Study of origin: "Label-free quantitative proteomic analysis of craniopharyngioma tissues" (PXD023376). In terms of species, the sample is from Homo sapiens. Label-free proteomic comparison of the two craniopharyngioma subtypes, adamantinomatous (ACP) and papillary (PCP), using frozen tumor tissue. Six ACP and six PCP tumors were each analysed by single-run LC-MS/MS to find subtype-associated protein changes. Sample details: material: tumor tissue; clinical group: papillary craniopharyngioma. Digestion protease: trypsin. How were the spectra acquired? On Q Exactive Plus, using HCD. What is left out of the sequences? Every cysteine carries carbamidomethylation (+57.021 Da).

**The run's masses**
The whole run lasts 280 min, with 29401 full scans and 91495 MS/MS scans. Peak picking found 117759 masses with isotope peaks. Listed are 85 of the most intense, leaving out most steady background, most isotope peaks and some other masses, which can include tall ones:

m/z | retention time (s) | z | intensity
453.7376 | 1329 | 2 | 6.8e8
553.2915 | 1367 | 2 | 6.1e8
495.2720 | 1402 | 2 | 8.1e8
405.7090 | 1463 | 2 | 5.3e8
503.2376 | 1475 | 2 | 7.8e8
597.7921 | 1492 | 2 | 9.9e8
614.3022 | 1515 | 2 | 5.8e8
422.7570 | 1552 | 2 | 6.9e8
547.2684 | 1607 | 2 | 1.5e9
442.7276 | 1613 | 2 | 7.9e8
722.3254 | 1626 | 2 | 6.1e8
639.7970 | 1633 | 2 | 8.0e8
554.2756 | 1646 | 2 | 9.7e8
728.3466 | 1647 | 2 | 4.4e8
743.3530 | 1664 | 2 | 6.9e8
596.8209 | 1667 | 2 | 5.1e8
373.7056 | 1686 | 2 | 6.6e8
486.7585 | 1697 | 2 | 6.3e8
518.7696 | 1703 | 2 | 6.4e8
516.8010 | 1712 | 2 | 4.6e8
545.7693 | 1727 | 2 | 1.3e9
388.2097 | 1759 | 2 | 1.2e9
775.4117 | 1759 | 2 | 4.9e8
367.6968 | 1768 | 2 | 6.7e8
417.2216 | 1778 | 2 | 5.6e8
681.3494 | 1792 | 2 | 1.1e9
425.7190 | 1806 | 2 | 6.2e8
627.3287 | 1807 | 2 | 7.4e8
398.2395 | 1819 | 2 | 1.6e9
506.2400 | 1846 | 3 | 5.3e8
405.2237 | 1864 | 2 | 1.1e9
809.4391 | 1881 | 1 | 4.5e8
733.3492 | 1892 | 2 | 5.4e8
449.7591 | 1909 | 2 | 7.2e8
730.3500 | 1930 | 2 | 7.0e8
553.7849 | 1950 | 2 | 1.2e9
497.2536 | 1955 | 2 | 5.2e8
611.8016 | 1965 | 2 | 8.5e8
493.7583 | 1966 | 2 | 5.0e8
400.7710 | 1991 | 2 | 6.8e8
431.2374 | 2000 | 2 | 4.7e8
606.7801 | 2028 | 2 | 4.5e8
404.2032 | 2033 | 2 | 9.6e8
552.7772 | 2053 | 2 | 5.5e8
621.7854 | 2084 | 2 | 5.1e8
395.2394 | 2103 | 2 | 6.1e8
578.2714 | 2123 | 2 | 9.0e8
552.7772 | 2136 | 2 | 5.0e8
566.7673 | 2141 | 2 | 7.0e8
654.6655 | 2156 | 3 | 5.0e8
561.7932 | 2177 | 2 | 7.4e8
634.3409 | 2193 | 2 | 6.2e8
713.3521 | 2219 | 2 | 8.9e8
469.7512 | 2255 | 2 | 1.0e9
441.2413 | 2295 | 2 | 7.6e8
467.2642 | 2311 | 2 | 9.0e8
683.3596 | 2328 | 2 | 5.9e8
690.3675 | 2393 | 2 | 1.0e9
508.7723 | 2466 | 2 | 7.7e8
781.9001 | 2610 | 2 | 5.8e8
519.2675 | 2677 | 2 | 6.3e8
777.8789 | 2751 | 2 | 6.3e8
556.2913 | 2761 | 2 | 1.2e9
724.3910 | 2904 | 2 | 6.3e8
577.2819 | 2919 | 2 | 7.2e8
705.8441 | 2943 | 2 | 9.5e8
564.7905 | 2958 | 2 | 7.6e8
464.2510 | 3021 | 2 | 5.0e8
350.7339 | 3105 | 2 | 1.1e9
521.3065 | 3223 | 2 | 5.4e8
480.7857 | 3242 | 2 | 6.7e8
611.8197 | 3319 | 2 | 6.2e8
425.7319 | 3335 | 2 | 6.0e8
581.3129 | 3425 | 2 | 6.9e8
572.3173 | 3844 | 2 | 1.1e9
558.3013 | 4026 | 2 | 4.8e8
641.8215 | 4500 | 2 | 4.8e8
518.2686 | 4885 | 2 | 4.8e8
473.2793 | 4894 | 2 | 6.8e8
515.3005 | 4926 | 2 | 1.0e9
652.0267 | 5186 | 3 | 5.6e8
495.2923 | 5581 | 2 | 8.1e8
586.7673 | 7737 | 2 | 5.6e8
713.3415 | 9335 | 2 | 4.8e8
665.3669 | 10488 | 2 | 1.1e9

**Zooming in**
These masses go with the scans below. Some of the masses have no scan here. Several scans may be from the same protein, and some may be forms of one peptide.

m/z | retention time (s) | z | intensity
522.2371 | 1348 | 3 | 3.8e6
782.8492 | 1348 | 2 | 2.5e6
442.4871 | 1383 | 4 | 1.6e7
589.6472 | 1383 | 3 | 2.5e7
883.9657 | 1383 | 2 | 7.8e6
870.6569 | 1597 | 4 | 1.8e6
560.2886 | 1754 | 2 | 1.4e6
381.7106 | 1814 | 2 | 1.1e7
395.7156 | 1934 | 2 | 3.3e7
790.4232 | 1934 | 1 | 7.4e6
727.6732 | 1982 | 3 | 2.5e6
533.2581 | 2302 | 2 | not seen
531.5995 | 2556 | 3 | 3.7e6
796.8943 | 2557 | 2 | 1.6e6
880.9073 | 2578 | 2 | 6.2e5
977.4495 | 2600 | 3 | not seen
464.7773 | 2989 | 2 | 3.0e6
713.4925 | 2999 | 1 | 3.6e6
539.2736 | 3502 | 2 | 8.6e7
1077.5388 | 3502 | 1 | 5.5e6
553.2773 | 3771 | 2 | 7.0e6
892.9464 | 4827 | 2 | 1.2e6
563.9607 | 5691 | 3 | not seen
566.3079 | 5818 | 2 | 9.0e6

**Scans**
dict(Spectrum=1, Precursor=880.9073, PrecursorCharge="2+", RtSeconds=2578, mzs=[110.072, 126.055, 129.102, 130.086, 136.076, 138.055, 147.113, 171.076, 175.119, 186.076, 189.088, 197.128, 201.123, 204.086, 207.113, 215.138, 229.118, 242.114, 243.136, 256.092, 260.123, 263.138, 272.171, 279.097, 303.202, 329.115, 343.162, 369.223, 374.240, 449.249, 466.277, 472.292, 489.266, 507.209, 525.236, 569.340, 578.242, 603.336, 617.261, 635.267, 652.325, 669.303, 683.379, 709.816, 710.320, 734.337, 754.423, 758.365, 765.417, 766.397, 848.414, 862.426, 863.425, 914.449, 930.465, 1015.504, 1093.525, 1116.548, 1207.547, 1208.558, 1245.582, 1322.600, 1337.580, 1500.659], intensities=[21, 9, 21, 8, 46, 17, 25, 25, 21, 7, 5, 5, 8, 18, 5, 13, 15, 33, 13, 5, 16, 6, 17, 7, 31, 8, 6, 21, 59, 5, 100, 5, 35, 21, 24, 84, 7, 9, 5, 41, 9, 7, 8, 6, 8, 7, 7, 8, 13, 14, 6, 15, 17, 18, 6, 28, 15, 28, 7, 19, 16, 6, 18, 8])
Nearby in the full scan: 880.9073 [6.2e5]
ID: LEGSEETTCANPPSLR, almost certain
Source protein: CD180 antigen (CD180, Q99467)
Peak annotations:
- 569.34: y5
- 1116.55: y10
- 1015.50: y9
- 175.12: y1
- 914.45: y8
- 1245.58: y11
- 243.14: b2
- 215.14: a2
- 1500.66: y14-H2O
- 683.38: y6
- 754.42: y7
- 472.29: y4

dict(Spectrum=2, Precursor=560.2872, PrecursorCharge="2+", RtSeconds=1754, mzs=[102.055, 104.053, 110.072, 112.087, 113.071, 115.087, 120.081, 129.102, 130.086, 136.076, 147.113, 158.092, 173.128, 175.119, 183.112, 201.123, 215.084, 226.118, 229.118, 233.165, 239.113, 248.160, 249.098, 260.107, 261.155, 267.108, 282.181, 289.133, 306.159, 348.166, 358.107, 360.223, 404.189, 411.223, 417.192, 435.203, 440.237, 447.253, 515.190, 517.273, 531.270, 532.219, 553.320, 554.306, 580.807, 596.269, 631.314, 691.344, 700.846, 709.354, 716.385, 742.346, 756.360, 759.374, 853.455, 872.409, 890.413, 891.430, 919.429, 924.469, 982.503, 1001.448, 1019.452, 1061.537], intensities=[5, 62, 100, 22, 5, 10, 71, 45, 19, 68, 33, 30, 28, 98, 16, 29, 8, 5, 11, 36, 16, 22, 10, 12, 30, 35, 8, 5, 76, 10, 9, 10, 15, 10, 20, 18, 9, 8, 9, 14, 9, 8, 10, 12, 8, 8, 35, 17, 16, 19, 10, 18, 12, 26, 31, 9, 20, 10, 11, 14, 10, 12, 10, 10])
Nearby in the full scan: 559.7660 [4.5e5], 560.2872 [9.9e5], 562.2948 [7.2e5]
ID: HEIESLYTK, almost certain
Source protein: Serine/threonine-protein kinase WNK1 (WNK1, Q9H4A3)
Peak annotations:
- 110.07: Imm-H
- 136.08: Imm-Y
- 129.10: y1-H2O
- 267.11: b2
- 147.11: y1
- 853.46: y7
- 248.16: y2
- 130.09: y1-NH3
- 709.35: b6
- 691.34: b6-H2O
- 239.11: a2
- 249.10: b2-H2O
- 982.50: y8
- 411.22: y3
- 872.41: b7
- 596.27: b5
- 102.06: Imm-E
Another precursor seems to contribute: ITM[Oxidation]QNLNDR (2+), giving y1 175.12, y3 404.19, y4 517.27, y5 631.31, y6 759.37

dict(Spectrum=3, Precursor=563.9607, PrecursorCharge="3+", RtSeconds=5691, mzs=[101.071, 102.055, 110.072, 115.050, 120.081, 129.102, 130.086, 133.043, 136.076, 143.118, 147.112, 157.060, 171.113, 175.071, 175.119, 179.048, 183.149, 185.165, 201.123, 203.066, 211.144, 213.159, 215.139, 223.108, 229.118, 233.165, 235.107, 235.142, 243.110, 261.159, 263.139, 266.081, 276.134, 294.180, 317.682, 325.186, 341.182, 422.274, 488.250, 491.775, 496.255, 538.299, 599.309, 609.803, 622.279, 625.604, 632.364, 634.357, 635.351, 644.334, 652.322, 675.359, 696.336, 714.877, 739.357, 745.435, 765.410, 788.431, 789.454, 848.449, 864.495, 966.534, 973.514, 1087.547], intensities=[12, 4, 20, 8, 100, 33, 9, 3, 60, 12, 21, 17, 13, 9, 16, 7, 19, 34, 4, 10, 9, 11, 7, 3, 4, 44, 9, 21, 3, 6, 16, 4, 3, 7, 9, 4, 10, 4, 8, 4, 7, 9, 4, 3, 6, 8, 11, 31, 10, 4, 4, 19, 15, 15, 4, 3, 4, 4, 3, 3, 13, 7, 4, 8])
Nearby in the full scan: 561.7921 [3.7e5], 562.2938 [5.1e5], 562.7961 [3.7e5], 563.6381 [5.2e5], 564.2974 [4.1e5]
ID: VLDFQNNAIHYISR, almost certain
Source protein: CD180 antigen (CD180, Q99467)
Peak annotations:
- 120.08: Imm-F
- 136.08: Imm-Y
- 185.17: a2
- 110.07: Imm-H
- 675.36: y5
- 175.12: y1
- 714.88: b12^2
- 101.07: Imm-Q
- 213.16: b2
- 538.30: y4
- 1087.55: y9
- 973.51: y8
- 739.36: y12^2
- 788.43: y6
- 599.31: y10-H2O^2

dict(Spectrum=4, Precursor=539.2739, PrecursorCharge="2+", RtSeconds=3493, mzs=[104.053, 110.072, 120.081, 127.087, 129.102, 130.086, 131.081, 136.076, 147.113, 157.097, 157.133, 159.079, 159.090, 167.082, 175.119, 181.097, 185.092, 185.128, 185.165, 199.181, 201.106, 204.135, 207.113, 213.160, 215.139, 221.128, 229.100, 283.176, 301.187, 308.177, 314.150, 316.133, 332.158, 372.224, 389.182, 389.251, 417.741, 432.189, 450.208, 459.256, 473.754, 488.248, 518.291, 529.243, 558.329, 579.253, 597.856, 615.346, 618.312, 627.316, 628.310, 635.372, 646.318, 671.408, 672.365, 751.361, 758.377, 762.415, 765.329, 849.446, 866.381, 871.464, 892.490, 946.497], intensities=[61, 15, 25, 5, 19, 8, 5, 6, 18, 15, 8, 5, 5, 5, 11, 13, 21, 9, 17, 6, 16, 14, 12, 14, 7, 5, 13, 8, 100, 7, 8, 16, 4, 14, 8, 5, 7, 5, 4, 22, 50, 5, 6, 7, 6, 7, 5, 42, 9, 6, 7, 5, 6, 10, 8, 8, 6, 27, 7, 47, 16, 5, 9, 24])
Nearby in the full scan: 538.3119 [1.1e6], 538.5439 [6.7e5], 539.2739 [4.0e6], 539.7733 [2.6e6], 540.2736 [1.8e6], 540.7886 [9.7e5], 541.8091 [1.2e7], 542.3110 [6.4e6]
ID: MPSFGVSAPGK, almost certain
Source protein: Protein AHNAK2 (AHNAK2, Q8IVF2)
Peak annotations:
- 301.19: y3
- 104.05: Imm-M
- 473.75: y10^2
- 849.45: y9
- 615.35: y7
- 762.42: y8
- 120.08: Imm-F
- 946.50: y10
- 459.26: y5
- 185.09: internal PS
- 129.10: y1-H2O
- 147.11: y1
- 201.11: a2
- 316.13: b3
- 157.10: internal GV
- 372.22: y4
- 204.14: y2
- 229.10: b2
- 283.18: y3-H2O
- 130.09: y1-NH3
- 389.18: internal PSFG
- 314.15: internal PSF-H2O
- 308.18: y7^2
- 558.33: y6
- 221.13: y5-H2O^2
- 167.08: internal PS-H2O
- 488.25: internal PSFGV
- 332.16: internal PSF

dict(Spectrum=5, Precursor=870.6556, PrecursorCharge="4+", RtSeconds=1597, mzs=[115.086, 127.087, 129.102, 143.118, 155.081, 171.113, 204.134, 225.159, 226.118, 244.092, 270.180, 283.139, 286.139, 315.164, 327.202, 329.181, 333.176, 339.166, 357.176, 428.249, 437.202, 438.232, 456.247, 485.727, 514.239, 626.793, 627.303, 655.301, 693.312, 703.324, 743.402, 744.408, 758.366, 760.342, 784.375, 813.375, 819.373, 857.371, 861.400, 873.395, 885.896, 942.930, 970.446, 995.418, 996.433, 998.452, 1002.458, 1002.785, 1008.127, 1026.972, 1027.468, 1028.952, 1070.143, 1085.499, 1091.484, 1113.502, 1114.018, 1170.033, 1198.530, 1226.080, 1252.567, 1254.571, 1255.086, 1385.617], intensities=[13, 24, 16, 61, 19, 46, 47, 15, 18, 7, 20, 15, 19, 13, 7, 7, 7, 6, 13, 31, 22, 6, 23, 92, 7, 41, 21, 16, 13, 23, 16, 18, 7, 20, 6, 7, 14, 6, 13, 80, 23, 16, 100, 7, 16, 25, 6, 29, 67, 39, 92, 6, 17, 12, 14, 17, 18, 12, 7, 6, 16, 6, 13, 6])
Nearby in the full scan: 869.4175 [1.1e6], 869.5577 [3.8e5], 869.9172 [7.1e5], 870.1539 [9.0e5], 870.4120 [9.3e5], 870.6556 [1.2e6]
ID: unidentified

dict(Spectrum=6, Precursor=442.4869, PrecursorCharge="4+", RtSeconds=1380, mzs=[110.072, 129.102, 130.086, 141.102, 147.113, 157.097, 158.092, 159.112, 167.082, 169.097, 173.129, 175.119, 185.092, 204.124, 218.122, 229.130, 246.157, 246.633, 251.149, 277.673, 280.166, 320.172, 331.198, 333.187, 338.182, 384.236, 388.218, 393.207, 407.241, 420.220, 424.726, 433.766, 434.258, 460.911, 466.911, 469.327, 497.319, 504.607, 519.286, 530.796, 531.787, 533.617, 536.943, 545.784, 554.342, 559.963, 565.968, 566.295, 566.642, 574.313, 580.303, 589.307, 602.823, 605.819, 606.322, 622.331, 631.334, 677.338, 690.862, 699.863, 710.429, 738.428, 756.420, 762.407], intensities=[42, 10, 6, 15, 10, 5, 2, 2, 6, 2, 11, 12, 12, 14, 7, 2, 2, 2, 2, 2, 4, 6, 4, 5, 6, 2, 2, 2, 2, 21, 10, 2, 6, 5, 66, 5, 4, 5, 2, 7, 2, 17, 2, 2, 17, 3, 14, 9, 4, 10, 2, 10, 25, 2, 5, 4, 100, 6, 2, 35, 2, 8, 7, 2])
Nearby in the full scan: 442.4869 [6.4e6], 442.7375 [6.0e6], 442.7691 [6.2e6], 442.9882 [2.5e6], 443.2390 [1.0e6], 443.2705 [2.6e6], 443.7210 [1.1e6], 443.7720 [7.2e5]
ID: APVTGYVRFLNEWSK, highly likely
Source protein: Isoform 3 of SWI/SNF-related matrix-associated actin-dependent regulator of chromatin subfamily E member 1-related (HMG20B, Q9P0W2-3)
Peak annotations:
- 466.91: y11^3
- 699.86: y11^2
- 420.22: y3
- 533.62: y13^3
- 141.10: a2
- 565.97: y14^3
- 147.11: y1
- 129.10: y1-H2O
- 589.31: b6
- 424.73: y14^4
- 130.09: y1-NH3
- 169.10: b2
- 690.86: y11-H2O^2

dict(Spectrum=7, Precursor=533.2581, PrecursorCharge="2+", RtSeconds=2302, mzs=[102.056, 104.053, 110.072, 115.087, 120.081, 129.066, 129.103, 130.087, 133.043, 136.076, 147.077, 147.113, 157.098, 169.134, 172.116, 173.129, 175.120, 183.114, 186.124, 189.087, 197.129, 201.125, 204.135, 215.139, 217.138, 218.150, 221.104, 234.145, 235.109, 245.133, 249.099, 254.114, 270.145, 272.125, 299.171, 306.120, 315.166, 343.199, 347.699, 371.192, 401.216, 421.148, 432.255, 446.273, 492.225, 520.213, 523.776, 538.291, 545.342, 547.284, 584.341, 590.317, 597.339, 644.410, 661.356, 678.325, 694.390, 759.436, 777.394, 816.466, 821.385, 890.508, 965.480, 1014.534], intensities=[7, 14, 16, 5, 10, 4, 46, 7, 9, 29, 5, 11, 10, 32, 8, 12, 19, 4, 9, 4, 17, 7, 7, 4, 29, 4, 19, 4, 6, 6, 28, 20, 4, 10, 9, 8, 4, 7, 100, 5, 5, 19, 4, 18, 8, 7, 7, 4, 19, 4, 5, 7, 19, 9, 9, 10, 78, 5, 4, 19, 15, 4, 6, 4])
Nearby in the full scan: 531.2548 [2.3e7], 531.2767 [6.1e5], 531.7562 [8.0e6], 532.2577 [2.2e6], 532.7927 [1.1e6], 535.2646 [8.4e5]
ID: MLCAGSLEGK, highly likely
Source protein: Transmembrane protease serine 11E (TMPRSS11E, Q9UL52)
Peak annotations:
- 129.10: y1-H2O
- 217.14: a2
- 821.39: y8
- 104.05: Imm-M
- 147.11: y1
- 661.36: y7
- 133.04: Imm-C(cam)
- 186.12: y2-H2O
- 590.32: y6
- 130.09: y1-NH3
- 204.14: y2
- 102.06: Imm-E
- 245.13: b2
- 315.17: y3-H2O

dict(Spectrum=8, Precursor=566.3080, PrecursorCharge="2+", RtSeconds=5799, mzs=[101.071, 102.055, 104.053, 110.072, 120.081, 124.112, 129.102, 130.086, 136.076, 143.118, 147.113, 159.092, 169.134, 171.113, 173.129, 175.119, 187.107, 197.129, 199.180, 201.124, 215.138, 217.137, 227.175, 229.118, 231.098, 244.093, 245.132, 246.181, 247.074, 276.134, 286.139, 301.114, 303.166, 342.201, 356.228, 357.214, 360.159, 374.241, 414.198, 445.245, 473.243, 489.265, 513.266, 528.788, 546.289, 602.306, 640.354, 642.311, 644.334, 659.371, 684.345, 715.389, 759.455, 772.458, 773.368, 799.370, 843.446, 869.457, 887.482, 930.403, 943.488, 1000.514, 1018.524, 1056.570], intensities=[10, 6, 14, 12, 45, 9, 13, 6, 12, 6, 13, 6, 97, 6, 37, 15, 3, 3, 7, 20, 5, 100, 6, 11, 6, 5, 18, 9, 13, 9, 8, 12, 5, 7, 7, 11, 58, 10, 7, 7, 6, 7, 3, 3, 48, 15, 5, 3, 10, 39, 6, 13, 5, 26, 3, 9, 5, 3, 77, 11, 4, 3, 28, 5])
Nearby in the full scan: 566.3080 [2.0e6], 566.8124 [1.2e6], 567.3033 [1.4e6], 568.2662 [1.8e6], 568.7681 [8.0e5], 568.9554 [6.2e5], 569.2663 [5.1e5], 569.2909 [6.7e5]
ID: IMDLLGDQVK, almost certain
Source protein: Amine oxidase [flavin-containing] A (MAOA, P21397)
Peak annotations:
- 217.14: a2
- 887.48: y8
- 360.16: b3
- 546.29: y5
- 659.37: y6
- 1018.52: y9
- 772.46: y7
- 201.12: internal DL-CO
- 245.13: b2
- 104.05: Imm-M
- 247.07: internal MD
- 129.10: y1-H2O
- 147.11: y1
- 301.11: internal GDQ
- 229.12: internal DL
- 357.21: y3-NH3
- 101.07: Imm-Q
- 374.24: y3
- 246.18: y2
- 286.14: internal LGD
- 199.18: internal LL-CO
- 489.27: y4
- 342.20: internal DLL
- 356.23: y3-H2O
- 414.20: internal LGDQ
- 445.25: a4
- 473.24: b4
- 171.11: internal LG
- 227.18: internal LL
- 130.09: y1-NH3
- 143.12: internal LG-CO
- 244.09: internal DQ
- 1000.51: y9-H2O

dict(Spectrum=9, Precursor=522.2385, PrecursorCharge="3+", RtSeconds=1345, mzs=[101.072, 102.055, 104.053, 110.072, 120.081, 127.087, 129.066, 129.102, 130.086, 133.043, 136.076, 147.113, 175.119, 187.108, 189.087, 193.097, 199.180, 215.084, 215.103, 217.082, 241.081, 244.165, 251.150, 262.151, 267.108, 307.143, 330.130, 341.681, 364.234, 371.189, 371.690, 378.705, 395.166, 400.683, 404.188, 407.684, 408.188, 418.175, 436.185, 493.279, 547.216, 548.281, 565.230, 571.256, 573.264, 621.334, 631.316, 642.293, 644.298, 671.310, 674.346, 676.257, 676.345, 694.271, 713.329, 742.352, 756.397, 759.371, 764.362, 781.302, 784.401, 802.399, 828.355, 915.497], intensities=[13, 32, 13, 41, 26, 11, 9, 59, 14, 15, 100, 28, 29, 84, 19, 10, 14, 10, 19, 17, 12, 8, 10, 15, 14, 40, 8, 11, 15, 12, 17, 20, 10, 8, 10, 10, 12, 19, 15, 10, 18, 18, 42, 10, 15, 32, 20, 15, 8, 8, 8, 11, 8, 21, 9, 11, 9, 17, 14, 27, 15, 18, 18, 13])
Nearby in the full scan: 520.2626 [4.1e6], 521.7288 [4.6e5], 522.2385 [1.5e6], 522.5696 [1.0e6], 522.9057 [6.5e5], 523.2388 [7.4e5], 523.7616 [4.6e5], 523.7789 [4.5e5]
ID: IIHEAGYSEEECK, almost certain
Source protein: Guanine nucleotide-binding protein G(i) subunit alpha-1 (GNAI1, P63096)
Peak annotations:
- 136.08: Imm-Y
- 129.10: y1-H2O
- 565.23: y4
- 110.07: Imm-H
- 307.14: y2
- 621.33: b6
- 102.06: Imm-E
- 147.11: y1
- 781.30: y6
- 694.27: y5
- 418.18: y3-H2O
- 547.22: y4-H2O
- 784.40: b7
- 364.23: b3
- 436.19: y3
- 133.04: Imm-C(cam)
- 130.09: y1-NH3
- 199.18: a2
- 676.26: y5-H2O
- 493.28: b4
- 395.17: internal HEAG

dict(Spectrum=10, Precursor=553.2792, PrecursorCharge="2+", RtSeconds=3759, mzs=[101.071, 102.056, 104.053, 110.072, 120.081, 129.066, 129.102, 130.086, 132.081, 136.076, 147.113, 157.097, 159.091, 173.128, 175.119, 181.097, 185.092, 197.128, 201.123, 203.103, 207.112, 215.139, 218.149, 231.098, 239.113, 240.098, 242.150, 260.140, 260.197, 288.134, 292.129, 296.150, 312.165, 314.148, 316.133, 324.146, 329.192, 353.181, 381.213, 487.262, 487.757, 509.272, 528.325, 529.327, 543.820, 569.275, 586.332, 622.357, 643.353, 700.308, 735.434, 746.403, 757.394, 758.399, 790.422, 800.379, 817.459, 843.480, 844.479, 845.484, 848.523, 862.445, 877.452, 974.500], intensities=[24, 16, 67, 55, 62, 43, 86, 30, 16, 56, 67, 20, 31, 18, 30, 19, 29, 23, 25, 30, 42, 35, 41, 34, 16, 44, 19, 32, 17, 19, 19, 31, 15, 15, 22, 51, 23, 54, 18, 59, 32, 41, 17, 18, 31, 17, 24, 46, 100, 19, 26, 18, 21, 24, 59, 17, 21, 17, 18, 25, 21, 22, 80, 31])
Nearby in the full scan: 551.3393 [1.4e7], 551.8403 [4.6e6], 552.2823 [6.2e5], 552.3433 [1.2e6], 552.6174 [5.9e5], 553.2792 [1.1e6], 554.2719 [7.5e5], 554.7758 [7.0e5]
ID: MPSFGVSAPGR, almost certain
Source protein: Protein AHNAK2 (AHNAK2, Q8IVF2)
Peak annotations:
- 643.35: y7
- 877.45: y9
- 104.05: Imm-M
- 120.08: Imm-F
- 487.26: y5
- 790.42: y8
- 487.76: y10^2
- 974.50: y10
- 175.12: y1
- 586.33: y6
- 329.19: y3
- 316.13: b3
- 288.13: a3
- 292.13: internal SFG
- 312.17: y3-NH3

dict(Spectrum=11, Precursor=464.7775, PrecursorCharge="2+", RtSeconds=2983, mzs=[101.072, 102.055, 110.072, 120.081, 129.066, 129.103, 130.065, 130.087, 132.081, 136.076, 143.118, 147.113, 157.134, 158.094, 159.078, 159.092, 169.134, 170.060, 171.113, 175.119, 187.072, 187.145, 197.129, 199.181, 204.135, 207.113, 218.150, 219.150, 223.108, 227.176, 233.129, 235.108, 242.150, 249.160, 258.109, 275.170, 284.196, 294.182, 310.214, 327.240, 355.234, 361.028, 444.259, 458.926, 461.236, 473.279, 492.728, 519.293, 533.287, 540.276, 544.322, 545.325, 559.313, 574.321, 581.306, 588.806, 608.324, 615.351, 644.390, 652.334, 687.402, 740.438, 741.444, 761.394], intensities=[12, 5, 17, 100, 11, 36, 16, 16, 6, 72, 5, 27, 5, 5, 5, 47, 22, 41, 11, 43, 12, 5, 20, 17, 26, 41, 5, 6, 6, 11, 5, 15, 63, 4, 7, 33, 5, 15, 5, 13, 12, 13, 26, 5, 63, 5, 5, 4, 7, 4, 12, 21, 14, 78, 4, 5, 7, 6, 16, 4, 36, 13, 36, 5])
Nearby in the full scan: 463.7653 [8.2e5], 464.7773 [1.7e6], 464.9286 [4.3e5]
ID: no confident match

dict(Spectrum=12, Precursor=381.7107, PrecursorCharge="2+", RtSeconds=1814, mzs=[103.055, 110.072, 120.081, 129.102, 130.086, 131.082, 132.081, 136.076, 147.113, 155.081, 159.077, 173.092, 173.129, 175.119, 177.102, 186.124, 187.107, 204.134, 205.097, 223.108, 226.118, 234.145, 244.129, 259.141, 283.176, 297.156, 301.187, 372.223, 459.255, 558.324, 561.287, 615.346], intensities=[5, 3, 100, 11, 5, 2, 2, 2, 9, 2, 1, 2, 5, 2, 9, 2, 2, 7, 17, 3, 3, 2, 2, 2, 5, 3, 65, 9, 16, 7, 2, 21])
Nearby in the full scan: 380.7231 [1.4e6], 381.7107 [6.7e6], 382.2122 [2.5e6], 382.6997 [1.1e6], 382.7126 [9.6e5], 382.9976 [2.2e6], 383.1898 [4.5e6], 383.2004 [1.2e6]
Relative to scan 4, the neutral mass is about 315.13 Da lighter. The peaks in common include that scan's y1, y2, y3, y4, y5, y6 and y7.
ID: FGVSAPGK, almost certain
Source protein: Protein AHNAK2 (AHNAK2, Q8IVF2)
Peak annotations:
- 120.08: Imm-F
- 301.19: y3
- 615.35: y7
- 205.10: b2
- 459.26: y5
- 129.10: y1-H2O
- 147.11: y1
- 177.10: a2
- 372.22: y4
- 558.32: y6
- 204.13: y2
- 283.18: y3-H2O
- 130.09: y1-NH3
- 226.12: internal APG
- 155.08: internal PG
- 186.12: y2-H2O
- 244.13: internal GVS
- 187.11: y2-NH3
- 131.08: internal SA-CO
- 159.08: internal SA

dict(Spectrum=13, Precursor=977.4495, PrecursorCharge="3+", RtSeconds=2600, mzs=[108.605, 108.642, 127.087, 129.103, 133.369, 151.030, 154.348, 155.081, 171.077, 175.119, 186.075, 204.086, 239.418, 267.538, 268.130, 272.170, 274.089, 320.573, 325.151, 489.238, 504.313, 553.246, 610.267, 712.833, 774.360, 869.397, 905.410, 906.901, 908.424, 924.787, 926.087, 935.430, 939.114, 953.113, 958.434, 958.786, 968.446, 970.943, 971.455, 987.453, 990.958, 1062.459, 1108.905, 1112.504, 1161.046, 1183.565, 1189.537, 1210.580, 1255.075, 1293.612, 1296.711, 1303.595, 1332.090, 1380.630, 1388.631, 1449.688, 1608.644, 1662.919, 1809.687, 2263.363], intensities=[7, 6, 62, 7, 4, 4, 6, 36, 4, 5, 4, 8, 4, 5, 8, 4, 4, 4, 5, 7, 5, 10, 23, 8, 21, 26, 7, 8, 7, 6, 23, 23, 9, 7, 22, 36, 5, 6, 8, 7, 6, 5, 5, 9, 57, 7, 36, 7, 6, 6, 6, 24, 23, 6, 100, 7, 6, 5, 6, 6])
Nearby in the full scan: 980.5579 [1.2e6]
ID: GPP[Oxidation]GPMGPP[Oxidation]GLAGPP[Oxidation]GESGREGAP[Oxidation]GAEGSP[Oxidation]GR, less likely
Source protein: Collagen alpha-1(I) chain (COL1A1, P02452), if the peptide is right
Peak annotations:
- 1388.63: y30^2
- 127.09: a2
- 1161.05: y25^2
- 1189.54: y26^2
- 155.08: b2
- 1303.60: y28^2
- 926.09: y30^3
- 935.43: y20^2
- 610.27: b7
- 1332.09: y29^2
- 553.25: b6
- 1112.50: y24^2
- 906.90: y19^2
- 971.46: p-H2O^3
- 268.13: b3
- 489.24: y5
- 987.45: y11
- 1255.08: y27^2
- 970.94: y21^2
- 175.12: y1
- 325.15: b4
- 171.08: internal P[Oxidation]G

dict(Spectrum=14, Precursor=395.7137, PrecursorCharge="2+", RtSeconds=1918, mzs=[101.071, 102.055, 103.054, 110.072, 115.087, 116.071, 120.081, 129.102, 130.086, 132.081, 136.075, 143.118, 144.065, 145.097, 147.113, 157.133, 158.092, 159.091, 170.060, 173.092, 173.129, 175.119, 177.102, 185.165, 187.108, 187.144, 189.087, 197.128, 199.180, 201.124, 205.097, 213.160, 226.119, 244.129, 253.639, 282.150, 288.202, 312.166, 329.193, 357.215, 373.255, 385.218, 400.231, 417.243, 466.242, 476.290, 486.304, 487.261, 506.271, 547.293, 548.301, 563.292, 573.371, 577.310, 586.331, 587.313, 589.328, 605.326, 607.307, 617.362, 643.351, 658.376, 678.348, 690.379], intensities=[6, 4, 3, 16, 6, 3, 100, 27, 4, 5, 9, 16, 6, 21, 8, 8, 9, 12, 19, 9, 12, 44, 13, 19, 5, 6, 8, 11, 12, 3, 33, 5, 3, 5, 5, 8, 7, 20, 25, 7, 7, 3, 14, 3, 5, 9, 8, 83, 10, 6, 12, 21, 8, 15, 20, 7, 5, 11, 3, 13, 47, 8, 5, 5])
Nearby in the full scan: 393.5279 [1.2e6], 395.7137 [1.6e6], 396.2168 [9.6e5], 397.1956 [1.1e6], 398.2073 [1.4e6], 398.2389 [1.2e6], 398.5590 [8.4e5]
Relative to scan 10, the neutral mass is about 315.13 Da lighter. Shared peaks include that scan's y1, y3, y5, y6 and y7.
ID: FGVSAPGR, almost certain
Source protein: Protein AHNAK2 (AHNAK2, Q8IVF2)
Peak annotations:
- 120.08: Imm-F
- 487.26: y5
- 643.35: y7
- 175.12: y1
- 205.10: b2
- 329.19: y3
- 312.17: y3-NH3
- 586.33: y6
- 400.23: y4
- 177.10: a2
- 158.09: y1-NH3
- 244.13: internal GVS
- 187.11: internal VS
- 226.12: internal APG

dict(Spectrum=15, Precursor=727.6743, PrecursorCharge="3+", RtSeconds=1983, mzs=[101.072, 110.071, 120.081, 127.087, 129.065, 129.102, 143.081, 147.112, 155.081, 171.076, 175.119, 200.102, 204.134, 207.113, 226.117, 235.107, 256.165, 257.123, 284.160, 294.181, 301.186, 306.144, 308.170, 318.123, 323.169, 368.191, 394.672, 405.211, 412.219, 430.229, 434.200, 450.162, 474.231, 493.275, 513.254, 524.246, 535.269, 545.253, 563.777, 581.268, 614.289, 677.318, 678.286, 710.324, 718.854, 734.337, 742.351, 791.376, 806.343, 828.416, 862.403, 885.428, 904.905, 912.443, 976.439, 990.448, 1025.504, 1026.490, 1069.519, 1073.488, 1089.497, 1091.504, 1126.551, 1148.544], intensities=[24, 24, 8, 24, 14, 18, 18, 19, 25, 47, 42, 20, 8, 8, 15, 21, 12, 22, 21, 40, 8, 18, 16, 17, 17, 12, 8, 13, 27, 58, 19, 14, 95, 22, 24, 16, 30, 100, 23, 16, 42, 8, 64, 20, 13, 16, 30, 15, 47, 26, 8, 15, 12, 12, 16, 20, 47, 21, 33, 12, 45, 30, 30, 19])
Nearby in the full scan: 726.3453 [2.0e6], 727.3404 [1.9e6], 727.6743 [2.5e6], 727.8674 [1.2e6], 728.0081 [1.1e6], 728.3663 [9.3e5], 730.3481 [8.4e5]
ID: unassigned

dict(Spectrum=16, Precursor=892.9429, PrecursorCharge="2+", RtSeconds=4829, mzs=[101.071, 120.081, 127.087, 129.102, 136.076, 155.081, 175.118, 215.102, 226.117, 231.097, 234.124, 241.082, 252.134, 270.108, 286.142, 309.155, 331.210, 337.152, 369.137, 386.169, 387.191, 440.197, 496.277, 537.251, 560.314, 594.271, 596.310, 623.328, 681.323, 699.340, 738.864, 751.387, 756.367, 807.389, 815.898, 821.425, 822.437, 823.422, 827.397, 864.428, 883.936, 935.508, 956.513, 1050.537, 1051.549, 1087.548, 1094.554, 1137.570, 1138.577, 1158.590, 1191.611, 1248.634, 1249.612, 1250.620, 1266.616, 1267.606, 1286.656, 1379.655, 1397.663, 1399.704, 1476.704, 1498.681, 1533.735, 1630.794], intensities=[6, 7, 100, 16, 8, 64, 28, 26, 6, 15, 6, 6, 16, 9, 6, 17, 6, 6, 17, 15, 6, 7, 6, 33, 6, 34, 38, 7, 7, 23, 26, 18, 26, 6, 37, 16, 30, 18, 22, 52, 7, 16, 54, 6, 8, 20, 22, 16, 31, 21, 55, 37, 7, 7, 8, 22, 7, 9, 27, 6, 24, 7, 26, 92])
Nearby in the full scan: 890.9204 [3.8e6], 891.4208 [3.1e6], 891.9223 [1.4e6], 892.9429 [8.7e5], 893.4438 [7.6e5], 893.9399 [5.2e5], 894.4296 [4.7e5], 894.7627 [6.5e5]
ID: GPPGPMGPPGLAGPPGESGR, almost certain
Source protein: Collagen alpha-1(I) chain (COL1A1, P02452)
Peak annotations:
- 127.09: a2
- 1630.79: y18
- 155.08: b2
- 1191.61: y13
- 864.43: y19^2
- 596.31: y13^2
- 815.90: y18^2
- 1248.63: y14
- 594.27: b7
- 537.25: b6
- 175.12: y1
- 756.37: y8
- 738.86: y16^2
- 1533.74: y17
- 1476.70: y16
- 699.34: y7
- 827.40: y9
- 1094.55: y12
- 309.16: b4
- 252.13: b3
- 1379.66: y15
- 440.20: internal PGPMG
- 681.32: y7-H2O
- 883.94: p-H2O^2
- 807.39: y18-NH3^2
- 234.12: b3-H2O
- 226.12: internal AGP

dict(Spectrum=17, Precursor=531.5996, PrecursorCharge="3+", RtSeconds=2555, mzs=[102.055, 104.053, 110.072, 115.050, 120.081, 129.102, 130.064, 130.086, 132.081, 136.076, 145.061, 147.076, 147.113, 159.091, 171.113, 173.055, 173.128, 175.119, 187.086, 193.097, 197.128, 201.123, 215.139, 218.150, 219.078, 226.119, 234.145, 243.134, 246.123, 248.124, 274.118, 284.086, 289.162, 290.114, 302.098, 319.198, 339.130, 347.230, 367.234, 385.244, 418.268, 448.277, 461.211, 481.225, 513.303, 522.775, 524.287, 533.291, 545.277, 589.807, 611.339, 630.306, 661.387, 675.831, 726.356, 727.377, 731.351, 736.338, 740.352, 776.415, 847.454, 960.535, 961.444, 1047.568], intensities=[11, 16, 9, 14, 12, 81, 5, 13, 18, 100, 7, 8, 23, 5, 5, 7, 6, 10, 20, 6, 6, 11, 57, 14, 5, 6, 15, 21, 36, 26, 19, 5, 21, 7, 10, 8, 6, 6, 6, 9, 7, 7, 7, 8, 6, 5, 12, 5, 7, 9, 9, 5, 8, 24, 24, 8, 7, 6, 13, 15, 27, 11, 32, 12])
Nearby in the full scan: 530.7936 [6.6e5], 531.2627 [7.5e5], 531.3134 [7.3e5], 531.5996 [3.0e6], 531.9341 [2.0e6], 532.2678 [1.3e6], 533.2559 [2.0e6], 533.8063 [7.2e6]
ID: LEGDMSLADKDVTAK, almost certain
Source protein: Protein AHNAK2 (AHNAK2, Q8IVF2)
Peak annotations:
- 129.10: y1-H2O
- 215.14: a2
- 847.45: y8
- 675.83: y13^2
- 147.11: y1
- 243.13: b2
- 104.05: Imm-M
- 776.42: y7
- 218.15: y2
- 740.35: y14^2
- 130.09: y1-NH3
- 524.29: y10^2
- 1047.57: y10
- 102.06: Imm-E
- 201.12: y2-NH3
- 960.54: y9
- 302.10: internal EGD
- 589.81: y11^2
- 661.39: y6
- 319.20: y3
- 418.27: y4
- 731.35: y14-H2O^2
- 284.09: internal EGD-H2O
- 533.29: y5

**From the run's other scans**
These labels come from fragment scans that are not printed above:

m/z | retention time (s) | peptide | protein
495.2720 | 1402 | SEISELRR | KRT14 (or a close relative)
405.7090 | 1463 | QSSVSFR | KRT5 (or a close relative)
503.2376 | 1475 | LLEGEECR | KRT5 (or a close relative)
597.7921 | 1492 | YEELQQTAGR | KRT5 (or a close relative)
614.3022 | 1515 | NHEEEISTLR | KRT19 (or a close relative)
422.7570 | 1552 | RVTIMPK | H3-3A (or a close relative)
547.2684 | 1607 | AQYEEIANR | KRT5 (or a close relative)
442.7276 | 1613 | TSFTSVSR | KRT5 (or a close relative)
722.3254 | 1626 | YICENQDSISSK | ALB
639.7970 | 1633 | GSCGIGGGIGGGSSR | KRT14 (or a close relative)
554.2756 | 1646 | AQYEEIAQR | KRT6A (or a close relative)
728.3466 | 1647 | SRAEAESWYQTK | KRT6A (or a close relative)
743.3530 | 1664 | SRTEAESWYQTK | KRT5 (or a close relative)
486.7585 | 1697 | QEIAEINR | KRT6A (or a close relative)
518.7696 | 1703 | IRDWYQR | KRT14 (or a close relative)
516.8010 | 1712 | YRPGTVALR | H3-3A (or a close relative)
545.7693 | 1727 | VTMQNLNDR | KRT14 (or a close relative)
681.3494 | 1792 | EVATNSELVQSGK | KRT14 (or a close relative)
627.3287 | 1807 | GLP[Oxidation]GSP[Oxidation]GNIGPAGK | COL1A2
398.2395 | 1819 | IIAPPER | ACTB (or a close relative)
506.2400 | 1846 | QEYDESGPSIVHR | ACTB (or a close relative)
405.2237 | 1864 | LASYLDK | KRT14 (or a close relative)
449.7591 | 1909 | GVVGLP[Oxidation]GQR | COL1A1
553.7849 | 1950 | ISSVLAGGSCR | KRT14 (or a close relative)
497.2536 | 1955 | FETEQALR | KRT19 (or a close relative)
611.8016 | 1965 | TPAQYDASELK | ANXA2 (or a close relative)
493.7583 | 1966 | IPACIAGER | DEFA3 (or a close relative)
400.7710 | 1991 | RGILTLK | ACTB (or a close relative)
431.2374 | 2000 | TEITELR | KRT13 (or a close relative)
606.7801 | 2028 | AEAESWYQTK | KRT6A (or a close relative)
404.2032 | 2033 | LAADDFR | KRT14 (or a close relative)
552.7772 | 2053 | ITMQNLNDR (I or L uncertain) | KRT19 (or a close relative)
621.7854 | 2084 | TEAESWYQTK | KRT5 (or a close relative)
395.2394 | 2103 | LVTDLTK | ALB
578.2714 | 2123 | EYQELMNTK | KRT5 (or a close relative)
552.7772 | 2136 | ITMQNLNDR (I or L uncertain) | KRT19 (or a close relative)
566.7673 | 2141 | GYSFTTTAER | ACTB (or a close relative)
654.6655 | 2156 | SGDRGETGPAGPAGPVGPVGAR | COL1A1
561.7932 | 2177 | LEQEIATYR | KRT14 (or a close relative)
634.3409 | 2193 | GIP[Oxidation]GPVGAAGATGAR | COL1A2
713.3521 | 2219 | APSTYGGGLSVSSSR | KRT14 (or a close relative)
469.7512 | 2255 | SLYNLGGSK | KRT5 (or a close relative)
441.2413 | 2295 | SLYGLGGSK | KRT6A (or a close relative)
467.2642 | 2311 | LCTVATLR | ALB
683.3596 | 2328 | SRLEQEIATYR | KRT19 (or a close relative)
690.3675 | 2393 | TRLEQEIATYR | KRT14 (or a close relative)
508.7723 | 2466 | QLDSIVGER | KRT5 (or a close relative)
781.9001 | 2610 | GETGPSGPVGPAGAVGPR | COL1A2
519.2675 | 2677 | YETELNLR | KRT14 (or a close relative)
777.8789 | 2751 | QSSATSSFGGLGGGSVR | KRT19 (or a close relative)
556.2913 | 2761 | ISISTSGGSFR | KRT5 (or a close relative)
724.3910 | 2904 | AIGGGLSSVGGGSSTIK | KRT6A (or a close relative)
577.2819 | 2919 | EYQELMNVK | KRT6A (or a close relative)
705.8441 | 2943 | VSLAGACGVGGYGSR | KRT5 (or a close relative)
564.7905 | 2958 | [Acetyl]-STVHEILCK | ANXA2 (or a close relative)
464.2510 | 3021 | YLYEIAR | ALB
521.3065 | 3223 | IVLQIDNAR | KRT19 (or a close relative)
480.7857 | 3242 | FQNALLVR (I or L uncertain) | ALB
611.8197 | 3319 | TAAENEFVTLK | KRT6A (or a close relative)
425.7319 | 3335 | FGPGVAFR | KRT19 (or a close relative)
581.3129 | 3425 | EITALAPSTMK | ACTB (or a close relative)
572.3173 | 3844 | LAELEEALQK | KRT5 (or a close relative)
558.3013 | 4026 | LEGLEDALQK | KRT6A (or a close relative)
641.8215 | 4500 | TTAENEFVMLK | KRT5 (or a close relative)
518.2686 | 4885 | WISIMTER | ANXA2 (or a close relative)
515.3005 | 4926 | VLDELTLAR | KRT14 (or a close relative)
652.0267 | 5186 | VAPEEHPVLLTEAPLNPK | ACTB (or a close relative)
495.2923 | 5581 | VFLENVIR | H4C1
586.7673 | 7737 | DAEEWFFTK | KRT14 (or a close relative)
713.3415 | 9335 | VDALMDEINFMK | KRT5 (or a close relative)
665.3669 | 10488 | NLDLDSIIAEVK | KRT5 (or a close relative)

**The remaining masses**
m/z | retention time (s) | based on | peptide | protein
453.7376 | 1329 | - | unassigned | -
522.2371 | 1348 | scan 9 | IIHEAGYSEEECK | GNAI1
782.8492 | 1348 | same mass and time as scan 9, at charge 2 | IIHEAGYSEEECK | GNAI1
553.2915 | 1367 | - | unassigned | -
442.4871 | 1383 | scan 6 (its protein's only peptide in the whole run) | APVTGYVRFLNEWSK | HMG20B (rests on one peptide)
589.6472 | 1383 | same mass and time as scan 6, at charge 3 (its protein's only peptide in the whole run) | APVTGYVRFLNEWSK | HMG20B (rests on one peptide)
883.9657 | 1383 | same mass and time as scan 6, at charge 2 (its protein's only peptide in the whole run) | APVTGYVRFLNEWSK | HMG20B (rests on one peptide)
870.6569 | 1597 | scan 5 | unassigned | -
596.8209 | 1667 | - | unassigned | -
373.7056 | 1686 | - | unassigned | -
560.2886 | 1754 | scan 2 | HEIESLYTK | WNK1
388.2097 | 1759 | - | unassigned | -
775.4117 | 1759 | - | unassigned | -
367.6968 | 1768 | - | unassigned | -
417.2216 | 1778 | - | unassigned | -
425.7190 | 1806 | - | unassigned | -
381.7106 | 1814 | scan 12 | FGVSAPGK | AHNAK2
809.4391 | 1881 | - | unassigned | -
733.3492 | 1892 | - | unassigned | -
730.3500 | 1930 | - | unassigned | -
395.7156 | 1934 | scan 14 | FGVSAPGR | AHNAK2
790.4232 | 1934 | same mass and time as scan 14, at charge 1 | FGVSAPGR | AHNAK2
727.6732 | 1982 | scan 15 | unassigned | -
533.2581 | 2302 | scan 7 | MLCAGSLEGK | TMPRSS11E
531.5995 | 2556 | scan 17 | LEGDMSLADKDVTAK | AHNAK2
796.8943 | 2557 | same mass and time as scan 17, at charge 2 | LEGDMSLADKDVTAK | AHNAK2
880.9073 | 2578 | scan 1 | LEGSEETTCANPPSLR | CD180
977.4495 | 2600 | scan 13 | GPP[Oxidation]GPMGPP[Oxidation]GLAGPP[Oxidation]GESGREGAP[Oxidation]GAEGSP[Oxidation]GR (only a guess) | COL1A1, if the peptide is right
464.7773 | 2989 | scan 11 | unassigned | -
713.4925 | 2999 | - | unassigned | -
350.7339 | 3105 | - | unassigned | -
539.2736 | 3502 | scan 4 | MPSFGVSAPGK | AHNAK2
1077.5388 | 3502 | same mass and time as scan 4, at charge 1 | MPSFGVSAPGK | AHNAK2
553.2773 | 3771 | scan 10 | MPSFGVSAPGR | AHNAK2
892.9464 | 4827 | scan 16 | GPPGPMGPPGLAGPPGESGR | COL1A1
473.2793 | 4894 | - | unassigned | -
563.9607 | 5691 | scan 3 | VLDFQNNAIHYISR | CD180
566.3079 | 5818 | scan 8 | IMDLLGDQVK | MAOA

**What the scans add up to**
- Scans 1 and 3: 2 peptides of CD180 antigen (CD180, Q99467). These scans cover residues 177-190 and 599-614 of its 661 residues.
- Scans 4, 10, 12, 14 and 17: 5 peptides of Protein AHNAK2 (AHNAK2, Q8IVF2). These scans cover residues 840-850, 1995-2005 and 2300-2314 of its 5795 residues.